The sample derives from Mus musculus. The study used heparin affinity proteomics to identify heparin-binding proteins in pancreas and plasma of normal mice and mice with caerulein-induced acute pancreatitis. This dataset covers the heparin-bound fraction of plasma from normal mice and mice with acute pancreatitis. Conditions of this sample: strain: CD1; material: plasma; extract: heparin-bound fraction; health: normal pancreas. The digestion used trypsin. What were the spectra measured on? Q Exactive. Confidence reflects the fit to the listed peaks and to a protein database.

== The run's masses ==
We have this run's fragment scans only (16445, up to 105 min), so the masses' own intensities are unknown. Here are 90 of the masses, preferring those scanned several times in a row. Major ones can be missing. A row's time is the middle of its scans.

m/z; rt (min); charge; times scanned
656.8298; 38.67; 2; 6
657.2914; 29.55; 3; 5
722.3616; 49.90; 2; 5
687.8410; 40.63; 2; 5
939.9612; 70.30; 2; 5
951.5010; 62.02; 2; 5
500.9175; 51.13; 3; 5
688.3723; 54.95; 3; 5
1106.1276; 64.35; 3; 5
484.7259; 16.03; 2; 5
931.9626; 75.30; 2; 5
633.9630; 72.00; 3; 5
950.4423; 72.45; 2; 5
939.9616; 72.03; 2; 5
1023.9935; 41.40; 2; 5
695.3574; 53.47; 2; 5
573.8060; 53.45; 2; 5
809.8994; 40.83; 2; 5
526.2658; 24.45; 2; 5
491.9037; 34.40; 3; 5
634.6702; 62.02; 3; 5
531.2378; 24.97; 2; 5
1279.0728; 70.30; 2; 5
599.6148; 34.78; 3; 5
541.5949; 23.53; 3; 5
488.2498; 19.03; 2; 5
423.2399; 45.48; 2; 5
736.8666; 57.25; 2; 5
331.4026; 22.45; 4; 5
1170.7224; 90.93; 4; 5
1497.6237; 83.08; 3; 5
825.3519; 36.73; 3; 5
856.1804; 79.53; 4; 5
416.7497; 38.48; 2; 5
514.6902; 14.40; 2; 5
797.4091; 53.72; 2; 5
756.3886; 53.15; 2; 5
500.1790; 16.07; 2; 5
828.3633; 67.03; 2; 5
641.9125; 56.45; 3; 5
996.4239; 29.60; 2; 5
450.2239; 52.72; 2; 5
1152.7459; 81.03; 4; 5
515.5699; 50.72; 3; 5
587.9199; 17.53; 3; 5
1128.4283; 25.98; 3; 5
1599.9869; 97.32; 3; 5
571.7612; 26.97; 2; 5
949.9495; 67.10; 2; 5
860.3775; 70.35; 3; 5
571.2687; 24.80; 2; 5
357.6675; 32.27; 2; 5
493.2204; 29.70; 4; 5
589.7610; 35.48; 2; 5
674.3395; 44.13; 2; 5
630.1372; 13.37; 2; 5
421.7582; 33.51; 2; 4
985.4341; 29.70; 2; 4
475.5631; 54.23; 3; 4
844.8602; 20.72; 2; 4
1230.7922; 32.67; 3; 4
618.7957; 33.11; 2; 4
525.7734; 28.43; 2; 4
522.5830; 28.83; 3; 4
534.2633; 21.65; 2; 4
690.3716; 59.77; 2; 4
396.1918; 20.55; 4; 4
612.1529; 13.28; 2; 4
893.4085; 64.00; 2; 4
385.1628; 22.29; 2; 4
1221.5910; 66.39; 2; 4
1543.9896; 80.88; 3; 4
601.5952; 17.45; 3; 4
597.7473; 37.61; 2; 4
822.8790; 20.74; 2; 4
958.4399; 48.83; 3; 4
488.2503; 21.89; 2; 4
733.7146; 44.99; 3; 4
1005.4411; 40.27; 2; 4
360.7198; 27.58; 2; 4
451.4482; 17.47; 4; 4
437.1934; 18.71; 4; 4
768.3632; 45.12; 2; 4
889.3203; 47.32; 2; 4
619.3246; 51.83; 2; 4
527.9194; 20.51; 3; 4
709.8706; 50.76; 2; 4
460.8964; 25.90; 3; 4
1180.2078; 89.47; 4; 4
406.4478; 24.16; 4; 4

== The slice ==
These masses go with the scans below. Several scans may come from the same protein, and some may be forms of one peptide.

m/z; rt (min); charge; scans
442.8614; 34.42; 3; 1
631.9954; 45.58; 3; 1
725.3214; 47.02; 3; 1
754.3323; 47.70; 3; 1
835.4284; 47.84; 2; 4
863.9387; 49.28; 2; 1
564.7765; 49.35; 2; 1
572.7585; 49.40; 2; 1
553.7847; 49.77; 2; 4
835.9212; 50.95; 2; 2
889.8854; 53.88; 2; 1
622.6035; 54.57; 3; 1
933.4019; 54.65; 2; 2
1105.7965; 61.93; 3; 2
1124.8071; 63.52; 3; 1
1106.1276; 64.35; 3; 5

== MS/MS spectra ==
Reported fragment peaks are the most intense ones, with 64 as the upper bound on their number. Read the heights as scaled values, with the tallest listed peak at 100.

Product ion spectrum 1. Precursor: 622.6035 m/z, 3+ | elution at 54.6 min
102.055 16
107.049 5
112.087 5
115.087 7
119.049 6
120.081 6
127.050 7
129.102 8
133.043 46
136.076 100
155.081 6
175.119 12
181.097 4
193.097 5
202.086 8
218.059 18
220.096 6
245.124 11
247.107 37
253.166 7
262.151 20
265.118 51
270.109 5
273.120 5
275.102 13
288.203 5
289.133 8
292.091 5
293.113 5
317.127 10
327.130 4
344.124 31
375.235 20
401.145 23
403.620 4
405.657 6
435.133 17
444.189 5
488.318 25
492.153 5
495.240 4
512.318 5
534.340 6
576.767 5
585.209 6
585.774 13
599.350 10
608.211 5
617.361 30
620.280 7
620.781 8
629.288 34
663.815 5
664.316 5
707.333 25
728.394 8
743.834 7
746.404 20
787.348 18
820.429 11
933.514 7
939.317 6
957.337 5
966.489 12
Plausible peptides:
1. EYC[Carbamidomethyl]GVPGDGYEELIRS, carrying a sodium ion in place of a proton (+21.982 Da) at an undetermined site [probable, 90%]
From: Protein AMBP (Ambp, Q07456)
Identified fragments: y2 262.151, y3 375.235, y4 488.318, y5 617.361, y6 746.404, y8 966.489, y11++ 629.288, y13++ 707.333, y14++ 787.348, b2 293.113, b9 957.337, y2-NH3 245.124, y5-H2O 599.350, y6-H2O 728.394, y11-H2O++ 620.280, y11-NH3++ 620.781, b2-H2O 275.102, b3-H2O 435.133, b4-H2O 492.153, a1 102.055, a2 265.118, int PG 155.081, int C[Carbamidomethyl]G 218.059, int PGD[Cation:Na] 292.091, int C[Carbamidomethyl]GV 317.127, int ELIR 512.318, imm. R-NH3 112.087, imm. C(cam) 133.043, imm. Y 136.076

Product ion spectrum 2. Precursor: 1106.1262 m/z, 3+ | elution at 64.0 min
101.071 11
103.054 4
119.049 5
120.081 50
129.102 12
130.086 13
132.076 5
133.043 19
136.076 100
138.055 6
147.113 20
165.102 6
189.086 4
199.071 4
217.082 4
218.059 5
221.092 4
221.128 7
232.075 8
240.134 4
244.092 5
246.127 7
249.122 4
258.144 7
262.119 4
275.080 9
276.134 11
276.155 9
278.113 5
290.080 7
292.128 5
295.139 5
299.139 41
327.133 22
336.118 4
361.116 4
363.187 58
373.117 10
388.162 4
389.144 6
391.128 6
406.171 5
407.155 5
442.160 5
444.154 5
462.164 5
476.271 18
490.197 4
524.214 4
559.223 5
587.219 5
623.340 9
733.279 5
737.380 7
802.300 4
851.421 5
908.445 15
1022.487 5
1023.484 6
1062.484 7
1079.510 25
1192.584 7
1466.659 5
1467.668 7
Plausible peptides:
1. YYYN[Deamidated]GASMAC[Carbamidomethyl]ETFQYGGC[Carbamidomethyl]LGNGNNFISEK [probable, 90%]
From: Protein AMBP (Ambp, Q07456)
Identified fragments: y1 147.113, y2 276.155, y3 363.187, y4 476.271, y5 623.340, y6 737.380, y7 851.421, y8 908.445, y9 1022.487, y10 1079.510, y11 1192.584, y14 1466.659, b2 327.133, b3 490.197, b6 733.279, y1-H2O 129.102, y1-NH3 130.086, y2-H2O 258.144, y10-NH3 1062.484, b7-H2O 802.300, a2 299.139, int SE-CO 189.086, int SE-H2O 199.071, int SE 217.082, int GC[Carbamidomethyl] 218.059, int YG 221.092, int TF-CO 221.128, int AC[Carbamidomethyl] 232.075, int N[Deamidated]GA 244.092, int TF 249.122, int NF 262.119, int GGC[Carbamidomethyl] 275.080, int FQ 276.134, int YGG 278.113, int C[Carbamidomethyl]E 290.080, int QY 292.128, int YN[Deamidated]G 336.118, int AC[Carbamidomethyl]E 361.116, int C[Carbamidomethyl]ET-H2O 373.117, int GGC[Carbamidomethyl]L 388.162, int C[Carbamidomethyl]ET 391.128, int QYGG 406.171, int YN[Deamidated]GA 407.155, int YYN[Deamidated] 442.160, int AC[Carbamidomethyl]ET 462.164, imm. Q 101.071, imm. F 120.081, imm. C(cam) 133.043, imm. Y 136.076, y9 iso1 1023.484, y14 iso1 1467.668

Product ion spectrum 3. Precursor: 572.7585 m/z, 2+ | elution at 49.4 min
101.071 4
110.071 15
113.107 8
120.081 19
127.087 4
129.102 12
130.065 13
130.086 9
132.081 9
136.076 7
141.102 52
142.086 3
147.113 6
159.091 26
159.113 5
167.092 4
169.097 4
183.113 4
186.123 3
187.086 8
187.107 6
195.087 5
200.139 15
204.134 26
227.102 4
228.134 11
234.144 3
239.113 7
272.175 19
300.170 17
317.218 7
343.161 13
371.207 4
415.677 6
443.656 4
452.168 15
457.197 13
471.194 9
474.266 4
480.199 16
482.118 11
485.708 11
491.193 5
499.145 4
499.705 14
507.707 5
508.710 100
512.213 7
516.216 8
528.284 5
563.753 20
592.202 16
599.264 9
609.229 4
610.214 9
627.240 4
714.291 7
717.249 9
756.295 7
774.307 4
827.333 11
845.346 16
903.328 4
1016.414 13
Plausible peptides:
1. LWAFDAAQGK and a calcium ion in place of two protons (+37.947 Da), position not fixed by the fragments [probable, 90%]
From: Protein AMBP (Ambp, Q07456)
Identified fragments: y1 147.113, y2 204.134, y5 474.266, y6 627.240, y7 774.307, y8 845.346, y9++ 516.216, b2 300.170, b3 371.207, y1-H2O 129.102, y1-NH3 130.086, y2-H2O 186.123, y2-NH3 187.107, y6-H2O 609.229, y6-NH3 610.214, y7-H2O 756.295, y8-H2O 827.333, y9-NH3++ 507.707, a2 272.175, prec-H2O++ 563.753, imm. Q 101.071, imm. F 120.081, imm. W 159.091

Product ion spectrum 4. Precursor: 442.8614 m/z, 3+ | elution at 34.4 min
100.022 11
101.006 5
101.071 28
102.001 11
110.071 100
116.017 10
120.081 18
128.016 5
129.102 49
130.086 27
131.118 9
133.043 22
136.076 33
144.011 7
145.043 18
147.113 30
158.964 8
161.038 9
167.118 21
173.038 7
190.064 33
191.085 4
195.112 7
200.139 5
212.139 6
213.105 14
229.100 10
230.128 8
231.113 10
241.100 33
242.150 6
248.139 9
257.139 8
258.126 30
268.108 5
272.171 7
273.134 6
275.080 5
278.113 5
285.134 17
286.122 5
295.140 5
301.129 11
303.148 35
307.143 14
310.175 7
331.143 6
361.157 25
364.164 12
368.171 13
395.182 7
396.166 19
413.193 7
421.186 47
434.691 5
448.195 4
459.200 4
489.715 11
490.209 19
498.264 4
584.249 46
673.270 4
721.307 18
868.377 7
Plausible peptides:
1. [Carbamidomethyl]-C[Carbamidomethyl]IQFHYGGC[Carbamidomethyl]K [favoured, 65%]
From: Protein AMBP (Ambp, Q07456), if the peptide is right
Identified fragments: y1 147.113, y2 307.143, y3 364.164, y4 421.186, y5 584.249, y6 721.307, y6++ 361.157, y7 868.377, y7++ 434.691, b2 331.143, b3 459.200, y1-H2O 129.102, y1-NH3 130.086, y8-NH3++ 490.209, a1 190.064, a2 303.148, int IQ 242.150, int FH-CO 257.139, int HY-CO 273.134, int GGC[Carbamidomethyl] 275.080, int YGG 278.113, int FH 285.134, int HY 301.129, int QFH 413.193, int FHY 448.195, imm. Q 101.071, imm. H 110.071, imm. F 120.081, imm. C(cam) 133.043, imm. Y 136.076

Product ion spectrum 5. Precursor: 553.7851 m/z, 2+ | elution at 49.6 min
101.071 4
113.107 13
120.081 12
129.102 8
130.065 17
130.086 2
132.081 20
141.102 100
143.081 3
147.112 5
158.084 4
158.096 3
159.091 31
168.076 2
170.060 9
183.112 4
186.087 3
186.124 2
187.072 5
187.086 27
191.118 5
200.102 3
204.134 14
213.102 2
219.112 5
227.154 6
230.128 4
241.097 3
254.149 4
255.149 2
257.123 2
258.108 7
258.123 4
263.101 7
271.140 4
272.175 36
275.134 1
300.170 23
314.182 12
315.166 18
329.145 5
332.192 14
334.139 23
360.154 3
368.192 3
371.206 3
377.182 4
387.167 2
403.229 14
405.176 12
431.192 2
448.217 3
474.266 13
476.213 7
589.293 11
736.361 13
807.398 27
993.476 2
Relative to scan 3, the neutral mass is about 37.95 Da lighter. The peaks in common include that scan's b2, b3, y1, y2 and y5. Shifted by that mass: that scan's y6 to 589.293, y7 to 736.361, y8 to 807.398.
Plausible peptides:
1. LWAFDAAQGK [secure, 99%]
From: Protein AMBP (Ambp, Q07456)
Identified fragments: y1 147.112, y2 204.134, y3 332.192, y4 403.229, y5 474.266, y6 589.293, y7 736.361, y8 807.398, y9 993.476, b2 300.170, b3 371.206, y1-H2O 129.102, y1-NH3 130.086, y2-H2O 186.124, y3-H2O 314.182, y3-NH3 315.166, a2 272.175, int AQG 257.123, int DAA 258.108, int AAQ 271.140, int AFD 334.139, int AFDA 405.176, imm. Q 101.071, imm. F 120.081, imm. W 159.091

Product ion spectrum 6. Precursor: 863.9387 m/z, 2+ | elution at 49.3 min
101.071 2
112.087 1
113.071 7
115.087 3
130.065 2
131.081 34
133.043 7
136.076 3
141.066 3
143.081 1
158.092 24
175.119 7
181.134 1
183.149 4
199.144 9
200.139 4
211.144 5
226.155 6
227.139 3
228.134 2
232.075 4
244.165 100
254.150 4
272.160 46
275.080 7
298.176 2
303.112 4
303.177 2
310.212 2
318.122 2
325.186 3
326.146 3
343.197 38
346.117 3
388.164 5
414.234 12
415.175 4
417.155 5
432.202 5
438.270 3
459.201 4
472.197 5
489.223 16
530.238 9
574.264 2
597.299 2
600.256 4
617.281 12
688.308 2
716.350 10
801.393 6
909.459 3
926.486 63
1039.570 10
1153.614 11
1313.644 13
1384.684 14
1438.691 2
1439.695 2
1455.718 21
Plausible peptides:
1. [Carbamidomethyl]-TIAAC[Carbamidomethyl]NLPIVQGPC[Carbamidomethyl]R [favoured, 70%]
From: Protein AMBP (Ambp, Q07456), if the peptide is right
Identified fragments: y1 175.119, y3 432.202, y4 489.223, y5 617.281, y6 716.350, y8 926.486, y9 1039.570, y10 1153.614, y11 1313.644, y12 1384.684, y13 1455.718, b2 272.160, b3 343.197, b4 414.234, b5 574.264, b6 688.308, b7 801.393, y1-NH3 158.092, y2-NH3 318.122, y3-NH3 415.175, y4-NH3 472.197, y5-NH3 600.256, y8-NH3 909.459, y13-NH3 1438.691, b2-H2O 254.150, b3-H2O 325.186, a1 131.081, a2 244.165, int AA-CO 115.087, int AA 143.081, int LP-CO 183.149, int NL-CO 200.139, int LP 211.144, int NL 228.134, int AC[Carbamidomethyl] 232.075, int C[Carbamidomethyl]N 275.080, int AAC[Carbamidomethyl] 303.112, int PIV 310.212, int AC[Carbamidomethyl]N 346.117, int C[Carbamidomethyl]NL 388.164, int AAC[Carbamidomethyl]N 417.155, int NLPI 438.270, int AC[Carbamidomethyl]NL 459.201, imm. Q 101.071, imm. R-NH3 112.087, imm. C(cam) 133.043, y13-NH3 iso1 1439.695

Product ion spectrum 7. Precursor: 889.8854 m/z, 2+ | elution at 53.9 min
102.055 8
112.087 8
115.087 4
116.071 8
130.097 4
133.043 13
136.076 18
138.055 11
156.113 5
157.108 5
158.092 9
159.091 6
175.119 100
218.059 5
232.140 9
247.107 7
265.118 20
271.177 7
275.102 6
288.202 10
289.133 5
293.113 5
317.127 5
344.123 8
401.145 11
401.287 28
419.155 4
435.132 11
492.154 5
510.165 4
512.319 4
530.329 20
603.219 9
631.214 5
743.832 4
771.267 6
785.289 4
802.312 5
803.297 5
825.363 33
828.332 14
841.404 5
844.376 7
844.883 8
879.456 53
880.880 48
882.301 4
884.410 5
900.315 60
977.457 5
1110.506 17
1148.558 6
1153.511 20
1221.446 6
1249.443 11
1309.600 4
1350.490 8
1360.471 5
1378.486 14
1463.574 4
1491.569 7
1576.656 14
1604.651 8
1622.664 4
Plausible peptides: no reliable match

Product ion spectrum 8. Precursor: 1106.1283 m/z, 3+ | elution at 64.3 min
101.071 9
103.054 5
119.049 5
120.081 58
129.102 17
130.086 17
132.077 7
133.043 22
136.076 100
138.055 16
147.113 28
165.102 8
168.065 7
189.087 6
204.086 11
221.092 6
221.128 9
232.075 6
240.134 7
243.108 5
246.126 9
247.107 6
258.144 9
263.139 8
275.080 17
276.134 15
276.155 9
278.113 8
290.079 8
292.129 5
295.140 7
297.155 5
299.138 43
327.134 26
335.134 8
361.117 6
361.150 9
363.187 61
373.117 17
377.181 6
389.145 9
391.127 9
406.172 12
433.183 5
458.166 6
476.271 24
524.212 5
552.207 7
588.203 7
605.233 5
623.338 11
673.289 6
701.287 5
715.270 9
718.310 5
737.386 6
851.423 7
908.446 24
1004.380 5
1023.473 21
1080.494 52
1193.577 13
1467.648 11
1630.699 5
The same precursor as scan 2 and at about the same time. A modification may sit on another residue here, which would move the fragments between the two sites. The peaks in common include that scan's y1, y2, y3, y4, y5, y6, y7 and y8.
Plausible peptides:
1. YYYNGASMAC[Carbamidomethyl]ETFQYGGC[Carbamidomethyl]LGN[Deamidated]GNNFISEK [secure, 99%]
From: Protein AMBP (Ambp, Q07456)
Identified fragments: y1 147.113, y2 276.155, y3 363.187, y4 476.271, y5 623.338, y6 737.386, y7 851.423, y8 908.446, y9 1023.473, y10 1080.494, y11 1193.577, y14 1467.648, b2 327.134, y1-H2O 129.102, y1-NH3 130.086, y2-H2O 258.144, b6-NH3 715.270, b9-NH3 1004.380, a2 299.138, int YG 221.092, int AC[Carbamidomethyl] 232.075, int NGA 243.108, int GGC[Carbamidomethyl] 275.080, int FQ 276.134, int YN 278.113, int C[Carbamidomethyl]E 290.079, int QY 292.129, int YNG 335.134, int AC[Carbamidomethyl]E 361.117, int C[Carbamidomethyl]ET-H2O 373.117, int TFQ 377.181, int C[Carbamidomethyl]ET 391.127, int YNGA 406.172, int GNNF 433.183, imm. Q 101.071, imm. F 120.081, imm. C(cam) 133.043, imm. Y 136.076

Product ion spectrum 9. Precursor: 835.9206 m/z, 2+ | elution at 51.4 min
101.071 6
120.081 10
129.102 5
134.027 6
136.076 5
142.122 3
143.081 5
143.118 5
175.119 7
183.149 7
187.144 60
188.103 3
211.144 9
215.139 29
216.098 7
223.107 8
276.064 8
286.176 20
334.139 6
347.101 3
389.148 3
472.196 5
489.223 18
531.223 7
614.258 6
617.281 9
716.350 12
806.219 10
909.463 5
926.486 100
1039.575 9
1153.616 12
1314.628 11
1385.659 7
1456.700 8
Plausible peptides:
1. TIAAC[Carbamidomethyl]N[Deamidated]LPIVQGPC[Carbamidomethyl]R [probable, 90%]
From: Protein AMBP (Ambp, Q07456)
Identified fragments: y1 175.119, y4 489.223, y5 617.281, y6 716.350, y8 926.486, y9 1039.575, y11 1314.628, y12 1385.659, y13 1456.700, b2 215.139, b3 286.176, y4-NH3 472.196, y8-NH3 909.463, b6-H2O 614.258, a2 187.144, int AA 143.081, int LP-CO 183.149, int LP 211.144, int C[Carbamidomethyl]N[Deamidated] 276.064, int AC[Carbamidomethyl]N[Deamidated] 347.101, int C[Carbamidomethyl]N[Deamidated]L 389.148, imm. Q 101.071

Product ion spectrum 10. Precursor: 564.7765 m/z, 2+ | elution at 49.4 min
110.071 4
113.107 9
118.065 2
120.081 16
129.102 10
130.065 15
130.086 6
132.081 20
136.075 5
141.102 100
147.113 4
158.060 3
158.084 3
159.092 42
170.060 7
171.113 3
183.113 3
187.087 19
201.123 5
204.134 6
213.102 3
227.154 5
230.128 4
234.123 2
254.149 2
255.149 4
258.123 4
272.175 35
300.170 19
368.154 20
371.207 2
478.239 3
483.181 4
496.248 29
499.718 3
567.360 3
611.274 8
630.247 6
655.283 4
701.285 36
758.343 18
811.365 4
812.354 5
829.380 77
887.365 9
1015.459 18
Against scan 5, the neutral mass is about 21.98 Da heavier. Recurring here: that scan's b2, b3, y1 and y2. Shifted by that mass: that scan's y6 to 611.274, y7 to 758.343, y8 to 829.380, y9 to 1015.459.
Plausible peptides:
1. LWAFDAAQGK with a sodium ion in place of a proton (+21.982 Da) (unlocalised) [probable, 90%]
From: Protein AMBP (Ambp, Q07456)
Identified fragments: y1 147.113, y2 204.134, y6 611.274, y7 758.343, y8 829.380, y9 1015.459, b2 300.170, b3 371.207, b5 655.283, y1-H2O 129.102, y1-NH3 130.086, y8-H2O 811.365, y8-NH3 812.354, y9-NH3++ 499.718, a2 272.175, int WA-CO 230.128, int WA 258.123, imm. F 120.081, imm. W 159.092

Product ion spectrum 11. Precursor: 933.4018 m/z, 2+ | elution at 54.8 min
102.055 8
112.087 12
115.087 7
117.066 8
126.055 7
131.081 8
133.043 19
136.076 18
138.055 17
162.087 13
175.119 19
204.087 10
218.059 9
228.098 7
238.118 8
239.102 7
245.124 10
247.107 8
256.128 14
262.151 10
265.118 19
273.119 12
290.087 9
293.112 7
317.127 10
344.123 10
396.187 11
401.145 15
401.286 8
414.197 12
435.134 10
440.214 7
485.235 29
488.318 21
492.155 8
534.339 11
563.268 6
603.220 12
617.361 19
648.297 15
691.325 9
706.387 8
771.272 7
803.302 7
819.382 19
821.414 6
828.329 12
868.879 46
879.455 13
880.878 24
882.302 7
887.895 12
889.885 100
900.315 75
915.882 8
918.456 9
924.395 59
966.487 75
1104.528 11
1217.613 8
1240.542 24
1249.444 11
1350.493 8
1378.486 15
Plausible peptides:
1. EYC[Carbamidomethyl]GVPGDGYEELIRS and a sodium ion in place of a proton (+21.982 Da), position not fixed by the fragments [uncertain, 40%]
From: Protein AMBP (Ambp, Q07456), if the peptide is right
Identified fragments: y2 262.151, y4 488.318, y5 617.361, y8 966.487, y15++ 868.879, b2 293.112, b8 900.315, b11 1249.444, b12 1378.486, b15++ 880.878, y2-NH3 245.124, y11-NH3 1240.542, b3-H2O 435.134, b4-H2O 492.155, b8-H2O 882.302, a1 102.055, a2 265.118, a12 1350.493, prec-H2O++ 924.395, int C[Carbamidomethyl]G 218.059, int C[Carbamidomethyl]GV 317.127, imm. R-NH3 112.087, imm. C(cam) 133.043, imm. Y 136.076

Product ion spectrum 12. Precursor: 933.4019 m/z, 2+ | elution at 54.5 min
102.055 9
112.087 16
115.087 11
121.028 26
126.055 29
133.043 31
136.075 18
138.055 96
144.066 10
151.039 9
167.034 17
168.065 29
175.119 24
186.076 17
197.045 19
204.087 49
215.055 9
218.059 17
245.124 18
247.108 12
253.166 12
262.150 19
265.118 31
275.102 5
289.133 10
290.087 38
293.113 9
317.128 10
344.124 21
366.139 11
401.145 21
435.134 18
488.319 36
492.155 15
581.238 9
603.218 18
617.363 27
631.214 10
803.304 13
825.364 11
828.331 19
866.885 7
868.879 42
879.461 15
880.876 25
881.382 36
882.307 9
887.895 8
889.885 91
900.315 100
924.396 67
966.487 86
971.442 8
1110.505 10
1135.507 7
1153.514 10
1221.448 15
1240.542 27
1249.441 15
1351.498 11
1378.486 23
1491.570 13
Plausible peptides: unidentified

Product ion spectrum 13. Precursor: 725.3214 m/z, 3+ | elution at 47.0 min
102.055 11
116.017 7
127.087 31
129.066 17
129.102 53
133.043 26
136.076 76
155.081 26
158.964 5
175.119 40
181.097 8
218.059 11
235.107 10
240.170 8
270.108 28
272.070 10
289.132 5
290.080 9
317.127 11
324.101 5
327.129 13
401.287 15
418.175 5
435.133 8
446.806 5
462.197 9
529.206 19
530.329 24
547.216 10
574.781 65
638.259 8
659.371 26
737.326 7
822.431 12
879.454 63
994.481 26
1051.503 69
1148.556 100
Plausible peptides:
1. EC[Carbamidomethyl]KEYC[Carbamidomethyl]GVPGDGYEELIR [secure, 99%]
From: Protein AMBP (Ambp, Q07456)
Identified fragments: y1 175.119, y3 401.287, y4 530.329, y5 659.371, y6 822.431, y7 879.454, y8 994.481, y9 1051.503, y10 1148.556, y10++ 574.781, b2 290.080, b3 418.175, b4 547.216, b2-H2O 272.070, b4-H2O 529.206, a1 102.055, int PG-CO 127.087, int PG 155.081, int C[Carbamidomethyl]G 218.059, int PGD 270.108, int C[Carbamidomethyl]K 289.132, int C[Carbamidomethyl]GV 317.127, int YC[Carbamidomethyl] 324.101, int PGDG 327.129, imm. C(cam) 133.043, imm. Y 136.076

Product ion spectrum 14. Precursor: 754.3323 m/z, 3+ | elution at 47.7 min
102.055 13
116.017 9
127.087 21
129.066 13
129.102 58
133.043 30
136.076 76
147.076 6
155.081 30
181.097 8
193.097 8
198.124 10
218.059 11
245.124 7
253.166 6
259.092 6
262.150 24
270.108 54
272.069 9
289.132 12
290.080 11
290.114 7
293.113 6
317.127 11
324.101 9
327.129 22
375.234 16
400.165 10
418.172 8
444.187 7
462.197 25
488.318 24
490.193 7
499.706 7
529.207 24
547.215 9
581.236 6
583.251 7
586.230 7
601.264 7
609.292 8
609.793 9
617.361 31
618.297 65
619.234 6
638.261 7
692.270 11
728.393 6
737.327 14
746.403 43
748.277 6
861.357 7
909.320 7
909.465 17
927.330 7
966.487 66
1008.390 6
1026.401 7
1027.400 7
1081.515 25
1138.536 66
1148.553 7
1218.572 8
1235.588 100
Relative to scan 13, this peptide measures about 87.03 Da heavier. Shared peaks include that scan's b2, b3 and b4. Moved by the same mass: scan 13's y1 to 262.150 (y2 here), y3 to 488.318 (y4 here), y4 to 617.361 (y5 here), y5 to 746.403 (y6 here), y6 to 909.465 (y7 here).
Plausible peptides:
1. EC[Carbamidomethyl]KEYC[Carbamidomethyl]GVPGDGYEELIRS [secure, 99%]
From: Protein AMBP (Ambp, Q07456)
Identified fragments: y2 262.150, y3 375.234, y4 488.318, y5 617.361, y6 746.403, y7 909.465, y8 966.487, y9 1081.515, y10 1138.536, y11 1235.588, y11++ 618.297, b2 290.080, b3 418.172, b4 547.215, b7 927.330, b8 1026.401, y2-NH3 245.124, y6-H2O 728.393, y11-NH3 1218.572, y11-H2O++ 609.292, b2-H2O 272.069, b3-H2O 400.165, b4-H2O 529.207, b5-H2O 692.270, b7-H2O 909.320, b8-H2O 1008.390, a1 102.055, int PG-CO 127.087, int PG 155.081, int C[Carbamidomethyl]G 218.059, int EE 259.092, int PGD 270.108, int C[Carbamidomethyl]K 289.132, int EY 293.113, int C[Carbamidomethyl]GV 317.127, int YC[Carbamidomethyl] 324.101, int PGDG 327.129, int PGDGY 490.193, int C[Carbamidomethyl]KEY 581.236, int PGDGYE 619.234, imm. C(cam) 133.043, imm. Y 136.076, y11-H2O++ iso1 609.793, b8 iso1 1027.400

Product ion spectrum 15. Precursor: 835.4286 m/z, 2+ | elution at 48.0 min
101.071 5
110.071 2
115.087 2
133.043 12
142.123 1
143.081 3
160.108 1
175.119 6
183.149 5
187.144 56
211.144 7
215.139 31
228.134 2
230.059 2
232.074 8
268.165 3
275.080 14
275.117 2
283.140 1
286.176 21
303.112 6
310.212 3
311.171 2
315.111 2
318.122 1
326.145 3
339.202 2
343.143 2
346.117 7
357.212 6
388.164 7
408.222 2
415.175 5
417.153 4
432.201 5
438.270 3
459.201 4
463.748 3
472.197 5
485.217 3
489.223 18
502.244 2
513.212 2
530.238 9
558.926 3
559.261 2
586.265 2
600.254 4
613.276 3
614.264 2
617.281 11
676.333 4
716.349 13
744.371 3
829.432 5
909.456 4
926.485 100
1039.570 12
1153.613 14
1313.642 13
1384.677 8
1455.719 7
Compared with scan 9, the neutral mass is about 0.98 Da lighter. Shared peaks include scan 9's b2, b3, y1, y4, y5, y6, y8 and y9. Moved by the same mass: that scan's y11 to 1313.642, y12 to 1384.677, y13 to 1455.719.
Plausible peptides:
1. TIAAC[Carbamidomethyl]NLPIVQGPC[Carbamidomethyl]R [secure, 99%]
From: Protein AMBP (Ambp, Q07456)
Identified fragments: y1 175.119, y3 432.201, y4 489.223, y5 617.281, y6 716.349, y7 829.432, y8 926.485, y8++ 463.748, y9 1039.570, y10 1153.613, y11 1313.642, y12 1384.677, y13 1455.719, b2 215.139, b3 286.176, b4 357.212, b7 744.371, y2-NH3 318.122, y3-NH3 415.175, y4-NH3 472.197, y5-NH3 600.254, y8-NH3 909.456, b3-H2O 268.165, b4-H2O 339.202, b6-H2O 613.276, b6-NH3 614.264, a2 187.144, int AA-CO 115.087, int AA 143.081, int LP-CO 183.149, int LP 211.144, int NL 228.134, int AC[Carbamidomethyl] 232.074, int C[Carbamidomethyl]N 275.080, int QGP 283.140, int AAC[Carbamidomethyl] 303.112, int PIV 310.212, int GPC[Carbamidomethyl] 315.111, int AC[Carbamidomethyl]N 346.117, int C[Carbamidomethyl]NL 388.164, int AAC[Carbamidomethyl]N 417.153, int NLPI 438.270, int AC[Carbamidomethyl]NL 459.201, int C[Carbamidomethyl]NLP 485.217, imm. Q 101.071, imm. C(cam) 133.043

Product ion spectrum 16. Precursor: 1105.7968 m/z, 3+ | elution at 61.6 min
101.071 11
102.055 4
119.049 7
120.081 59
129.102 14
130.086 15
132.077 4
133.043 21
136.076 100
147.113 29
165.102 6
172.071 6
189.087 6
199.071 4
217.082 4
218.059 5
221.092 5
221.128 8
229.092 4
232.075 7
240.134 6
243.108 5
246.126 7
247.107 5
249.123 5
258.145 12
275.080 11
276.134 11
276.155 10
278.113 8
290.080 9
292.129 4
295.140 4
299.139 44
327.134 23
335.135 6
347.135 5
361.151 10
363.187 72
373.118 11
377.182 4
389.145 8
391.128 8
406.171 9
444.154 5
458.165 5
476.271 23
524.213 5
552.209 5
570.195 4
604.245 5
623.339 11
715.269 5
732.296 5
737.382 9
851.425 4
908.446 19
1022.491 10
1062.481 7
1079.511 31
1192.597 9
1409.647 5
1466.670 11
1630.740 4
Against scan 2, the neutral mass is about 0.99 Da lighter. Shared peaks include scan 2's y5, y6, y7, y8, y9, y10, y11 and y14. Shifted by that mass: scan 2's b6 to 732.296.
Plausible peptides:
1. YYYNGASMAC[Carbamidomethyl]ETFQYGGC[Carbamidomethyl]LGNGNNFISEK [secure, 99%]
From: Protein AMBP (Ambp, Q07456)
Identified fragments: y1 147.113, y2 276.155, y3 363.187, y4 476.271, y5 623.339, y6 737.382, y7 851.425, y8 908.446, y9 1022.491, y10 1079.511, y11 1192.597, y13 1409.647, y14 1466.670, b2 327.134, b4 604.245, b6 732.296, y1-H2O 129.102, y1-NH3 130.086, y2-H2O 258.145, y10-NH3 1062.481, b6-NH3 715.269, a2 299.139, int NG 172.071, int SE-CO 189.087, int SE-H2O 199.071, int SE 217.082, int GC[Carbamidomethyl] 218.059, int YG 221.092, int TF-CO 221.128, int NN 229.092, int AC[Carbamidomethyl] 232.075, int NGA 243.108, int TF 249.123, int GGC[Carbamidomethyl] 275.080, int FQ 276.134, int YN 278.113, int C[Carbamidomethyl]E 290.080, int QY 292.129, int YNG 335.135, int ASMA 361.151, int C[Carbamidomethyl]ET-H2O 373.118, int TFQ 377.182, int C[Carbamidomethyl]ET 391.128, int YNGA 406.171, imm. Q 101.071, imm. E 102.055, imm. F 120.081, imm. C(cam) 133.043, imm. Y 136.076

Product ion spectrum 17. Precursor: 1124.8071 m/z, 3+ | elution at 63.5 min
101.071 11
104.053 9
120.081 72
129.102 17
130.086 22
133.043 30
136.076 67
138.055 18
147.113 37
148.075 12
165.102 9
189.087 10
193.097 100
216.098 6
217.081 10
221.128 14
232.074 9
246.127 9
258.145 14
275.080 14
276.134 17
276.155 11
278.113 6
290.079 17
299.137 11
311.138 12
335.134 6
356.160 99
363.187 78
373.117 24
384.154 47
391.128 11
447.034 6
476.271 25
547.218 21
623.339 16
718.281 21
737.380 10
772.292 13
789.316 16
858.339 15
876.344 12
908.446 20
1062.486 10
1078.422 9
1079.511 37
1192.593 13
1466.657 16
Compared with scan 16, this peptide measures about 57.03 Da heavier. Recurring here: scan 16's y3, y4, y5, y6, y8, y10, y11 and y14. Shifted by that mass: that scan's b2 to 384.154, b6 to 789.316.
Plausible peptides:
1. [Carbamidomethyl]-YYYNGASMAC[Carbamidomethyl]ETFQYGGC[Carbamidomethyl]LGNGNNFISEK [favoured, 70%]
From: Protein AMBP (Ambp, Q07456), if the peptide is right
Identified fragments: y1 147.113, y2 276.155, y3 363.187, y4 476.271, y5 623.339, y6 737.380, y8 908.446, y10 1079.511, y11 1192.593, y14 1466.657, b2 384.154, b3 547.218, b5 718.281, b6 789.316, b7 876.344, b9 1078.422, y1-H2O 129.102, y1-NH3 130.086, y2-H2O 258.145, y10-NH3 1062.486, b6-NH3 772.292, b7-H2O 858.339, a1 193.097, a2 356.160, int SE-CO 189.087, int GAS 216.098, int SE 217.081, int AC[Carbamidomethyl] 232.074, int GGC[Carbamidomethyl] 275.080, int FQ 276.134, int YN 278.113, int C[Carbamidomethyl]E 290.079, int YNG 335.134, int C[Carbamidomethyl]ET-H2O 373.117, int C[Carbamidomethyl]ET 391.128, imm. Q 101.071, imm. M 104.053, imm. F 120.081, imm. C(cam) 133.043, imm. Y 136.076

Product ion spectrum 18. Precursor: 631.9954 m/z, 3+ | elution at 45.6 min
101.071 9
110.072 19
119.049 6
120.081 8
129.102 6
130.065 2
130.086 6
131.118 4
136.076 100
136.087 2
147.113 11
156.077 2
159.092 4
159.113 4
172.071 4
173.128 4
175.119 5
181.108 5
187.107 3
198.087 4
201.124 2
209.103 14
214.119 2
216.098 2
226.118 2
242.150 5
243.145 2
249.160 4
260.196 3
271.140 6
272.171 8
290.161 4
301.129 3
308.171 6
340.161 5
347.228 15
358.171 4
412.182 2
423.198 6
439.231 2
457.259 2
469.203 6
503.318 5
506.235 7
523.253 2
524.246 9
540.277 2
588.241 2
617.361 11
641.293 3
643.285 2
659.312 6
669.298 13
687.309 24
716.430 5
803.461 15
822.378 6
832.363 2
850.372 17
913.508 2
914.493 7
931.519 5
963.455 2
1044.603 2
Plausible peptides:
1. HAVDTYYLQSVNGVSIK [secure, 99%]
From: Inter-alpha-trypsin inhibitor heavy chain H1 (Itih1, Q8K159)
Identified fragments: y1 147.113, y2 260.196, y3 347.228, y5 503.318, y6 617.361, y7 716.430, y8 803.461, y9 931.519, y10 1044.603, b2 209.103, b3 308.171, b4 423.198, b5 524.246, b6 687.309, b7 850.372, b8 963.455, y1-H2O 129.102, y1-NH3 130.086, y9-H2O 913.508, y9-NH3 914.493, y9-H2O++ 457.259, b3-H2O 290.161, b5-H2O 506.235, b6-H2O 669.298, b7-H2O 832.363, a2 181.108, a6 659.312, a7 822.378, int SV-CO 159.113, int NG 172.071, int SI-CO 173.128, int SV 187.107, int QS-H2O 198.087, int SI 201.124, int VN 214.119, int QS 216.098, int LQ 242.150, int VNG 271.140, int SVNG 358.171, imm. Q 101.071, imm. H 110.072, imm. Y 136.076

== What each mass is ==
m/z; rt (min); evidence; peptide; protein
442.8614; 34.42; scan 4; [Carbamidomethyl]-C[Carbamidomethyl]IQFHYGGC[Carbamidomethyl]K (uncertain); Ambp, if the peptide is right
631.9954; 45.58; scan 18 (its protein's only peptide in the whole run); HAVDTYYLQSVNGVSIK; Itih1 (rests on one peptide)
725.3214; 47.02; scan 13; EC[Carbamidomethyl]KEYC[Carbamidomethyl]GVPGDGYEELIR; Ambp
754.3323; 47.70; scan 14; EC[Carbamidomethyl]KEYC[Carbamidomethyl]GVPGDGYEELIRS; Ambp
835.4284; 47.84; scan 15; TIAAC[Carbamidomethyl]NLPIVQGPC[Carbamidomethyl]R; Ambp
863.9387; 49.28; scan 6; [Carbamidomethyl]-TIAAC[Carbamidomethyl]NLPIVQGPC[Carbamidomethyl]R (uncertain); Ambp, if the peptide is right
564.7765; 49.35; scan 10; LWAFDAAQGK, carrying a sodium ion in place of a proton (+21.982 Da) at an undetermined site; Ambp
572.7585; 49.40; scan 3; LWAFDAAQGK with a calcium ion in place of two protons (+37.947 Da); the site is not settled; Ambp
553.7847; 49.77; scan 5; LWAFDAAQGK; Ambp
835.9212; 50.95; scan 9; TIAAC[Carbamidomethyl]N[Deamidated]LPIVQGPC[Carbamidomethyl]R; Ambp
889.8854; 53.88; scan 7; unassigned; -
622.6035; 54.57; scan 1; EYC[Carbamidomethyl]GVPGDGYEELIRS with a sodium ion in place of a proton (+21.982 Da); the site is not settled; Ambp
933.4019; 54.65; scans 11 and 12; EYC[Carbamidomethyl]GVPGDGYEELIRS with a sodium ion in place of a proton (+21.982 Da) (unlocalised) (only a guess); Ambp, if the peptide is right
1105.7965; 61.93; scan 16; YYYNGASMAC[Carbamidomethyl]ETFQYGGC[Carbamidomethyl]LGNGNNFISEK; Ambp
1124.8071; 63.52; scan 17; [Carbamidomethyl]-YYYNGASMAC[Carbamidomethyl]ETFQYGGC[Carbamidomethyl]LGNGNNFISEK (uncertain); Ambp, if the peptide is right
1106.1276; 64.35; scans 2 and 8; YYYNGASMAC[Carbamidomethyl]ETFQYGGC[Carbamidomethyl]LGN[Deamidated]GNNFISEK; Ambp

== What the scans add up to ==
- Scans 1, 2, 3, 5, 8, 9, 10, 13, 14, 15 and 16: 6 peptides of Protein AMBP (Ambp, Q07456). These scans cover residues 246-274, 282-296, 301-310 and 331-349 of its 349 residues. Scans 4, 6, 11 and 17 may belong here too.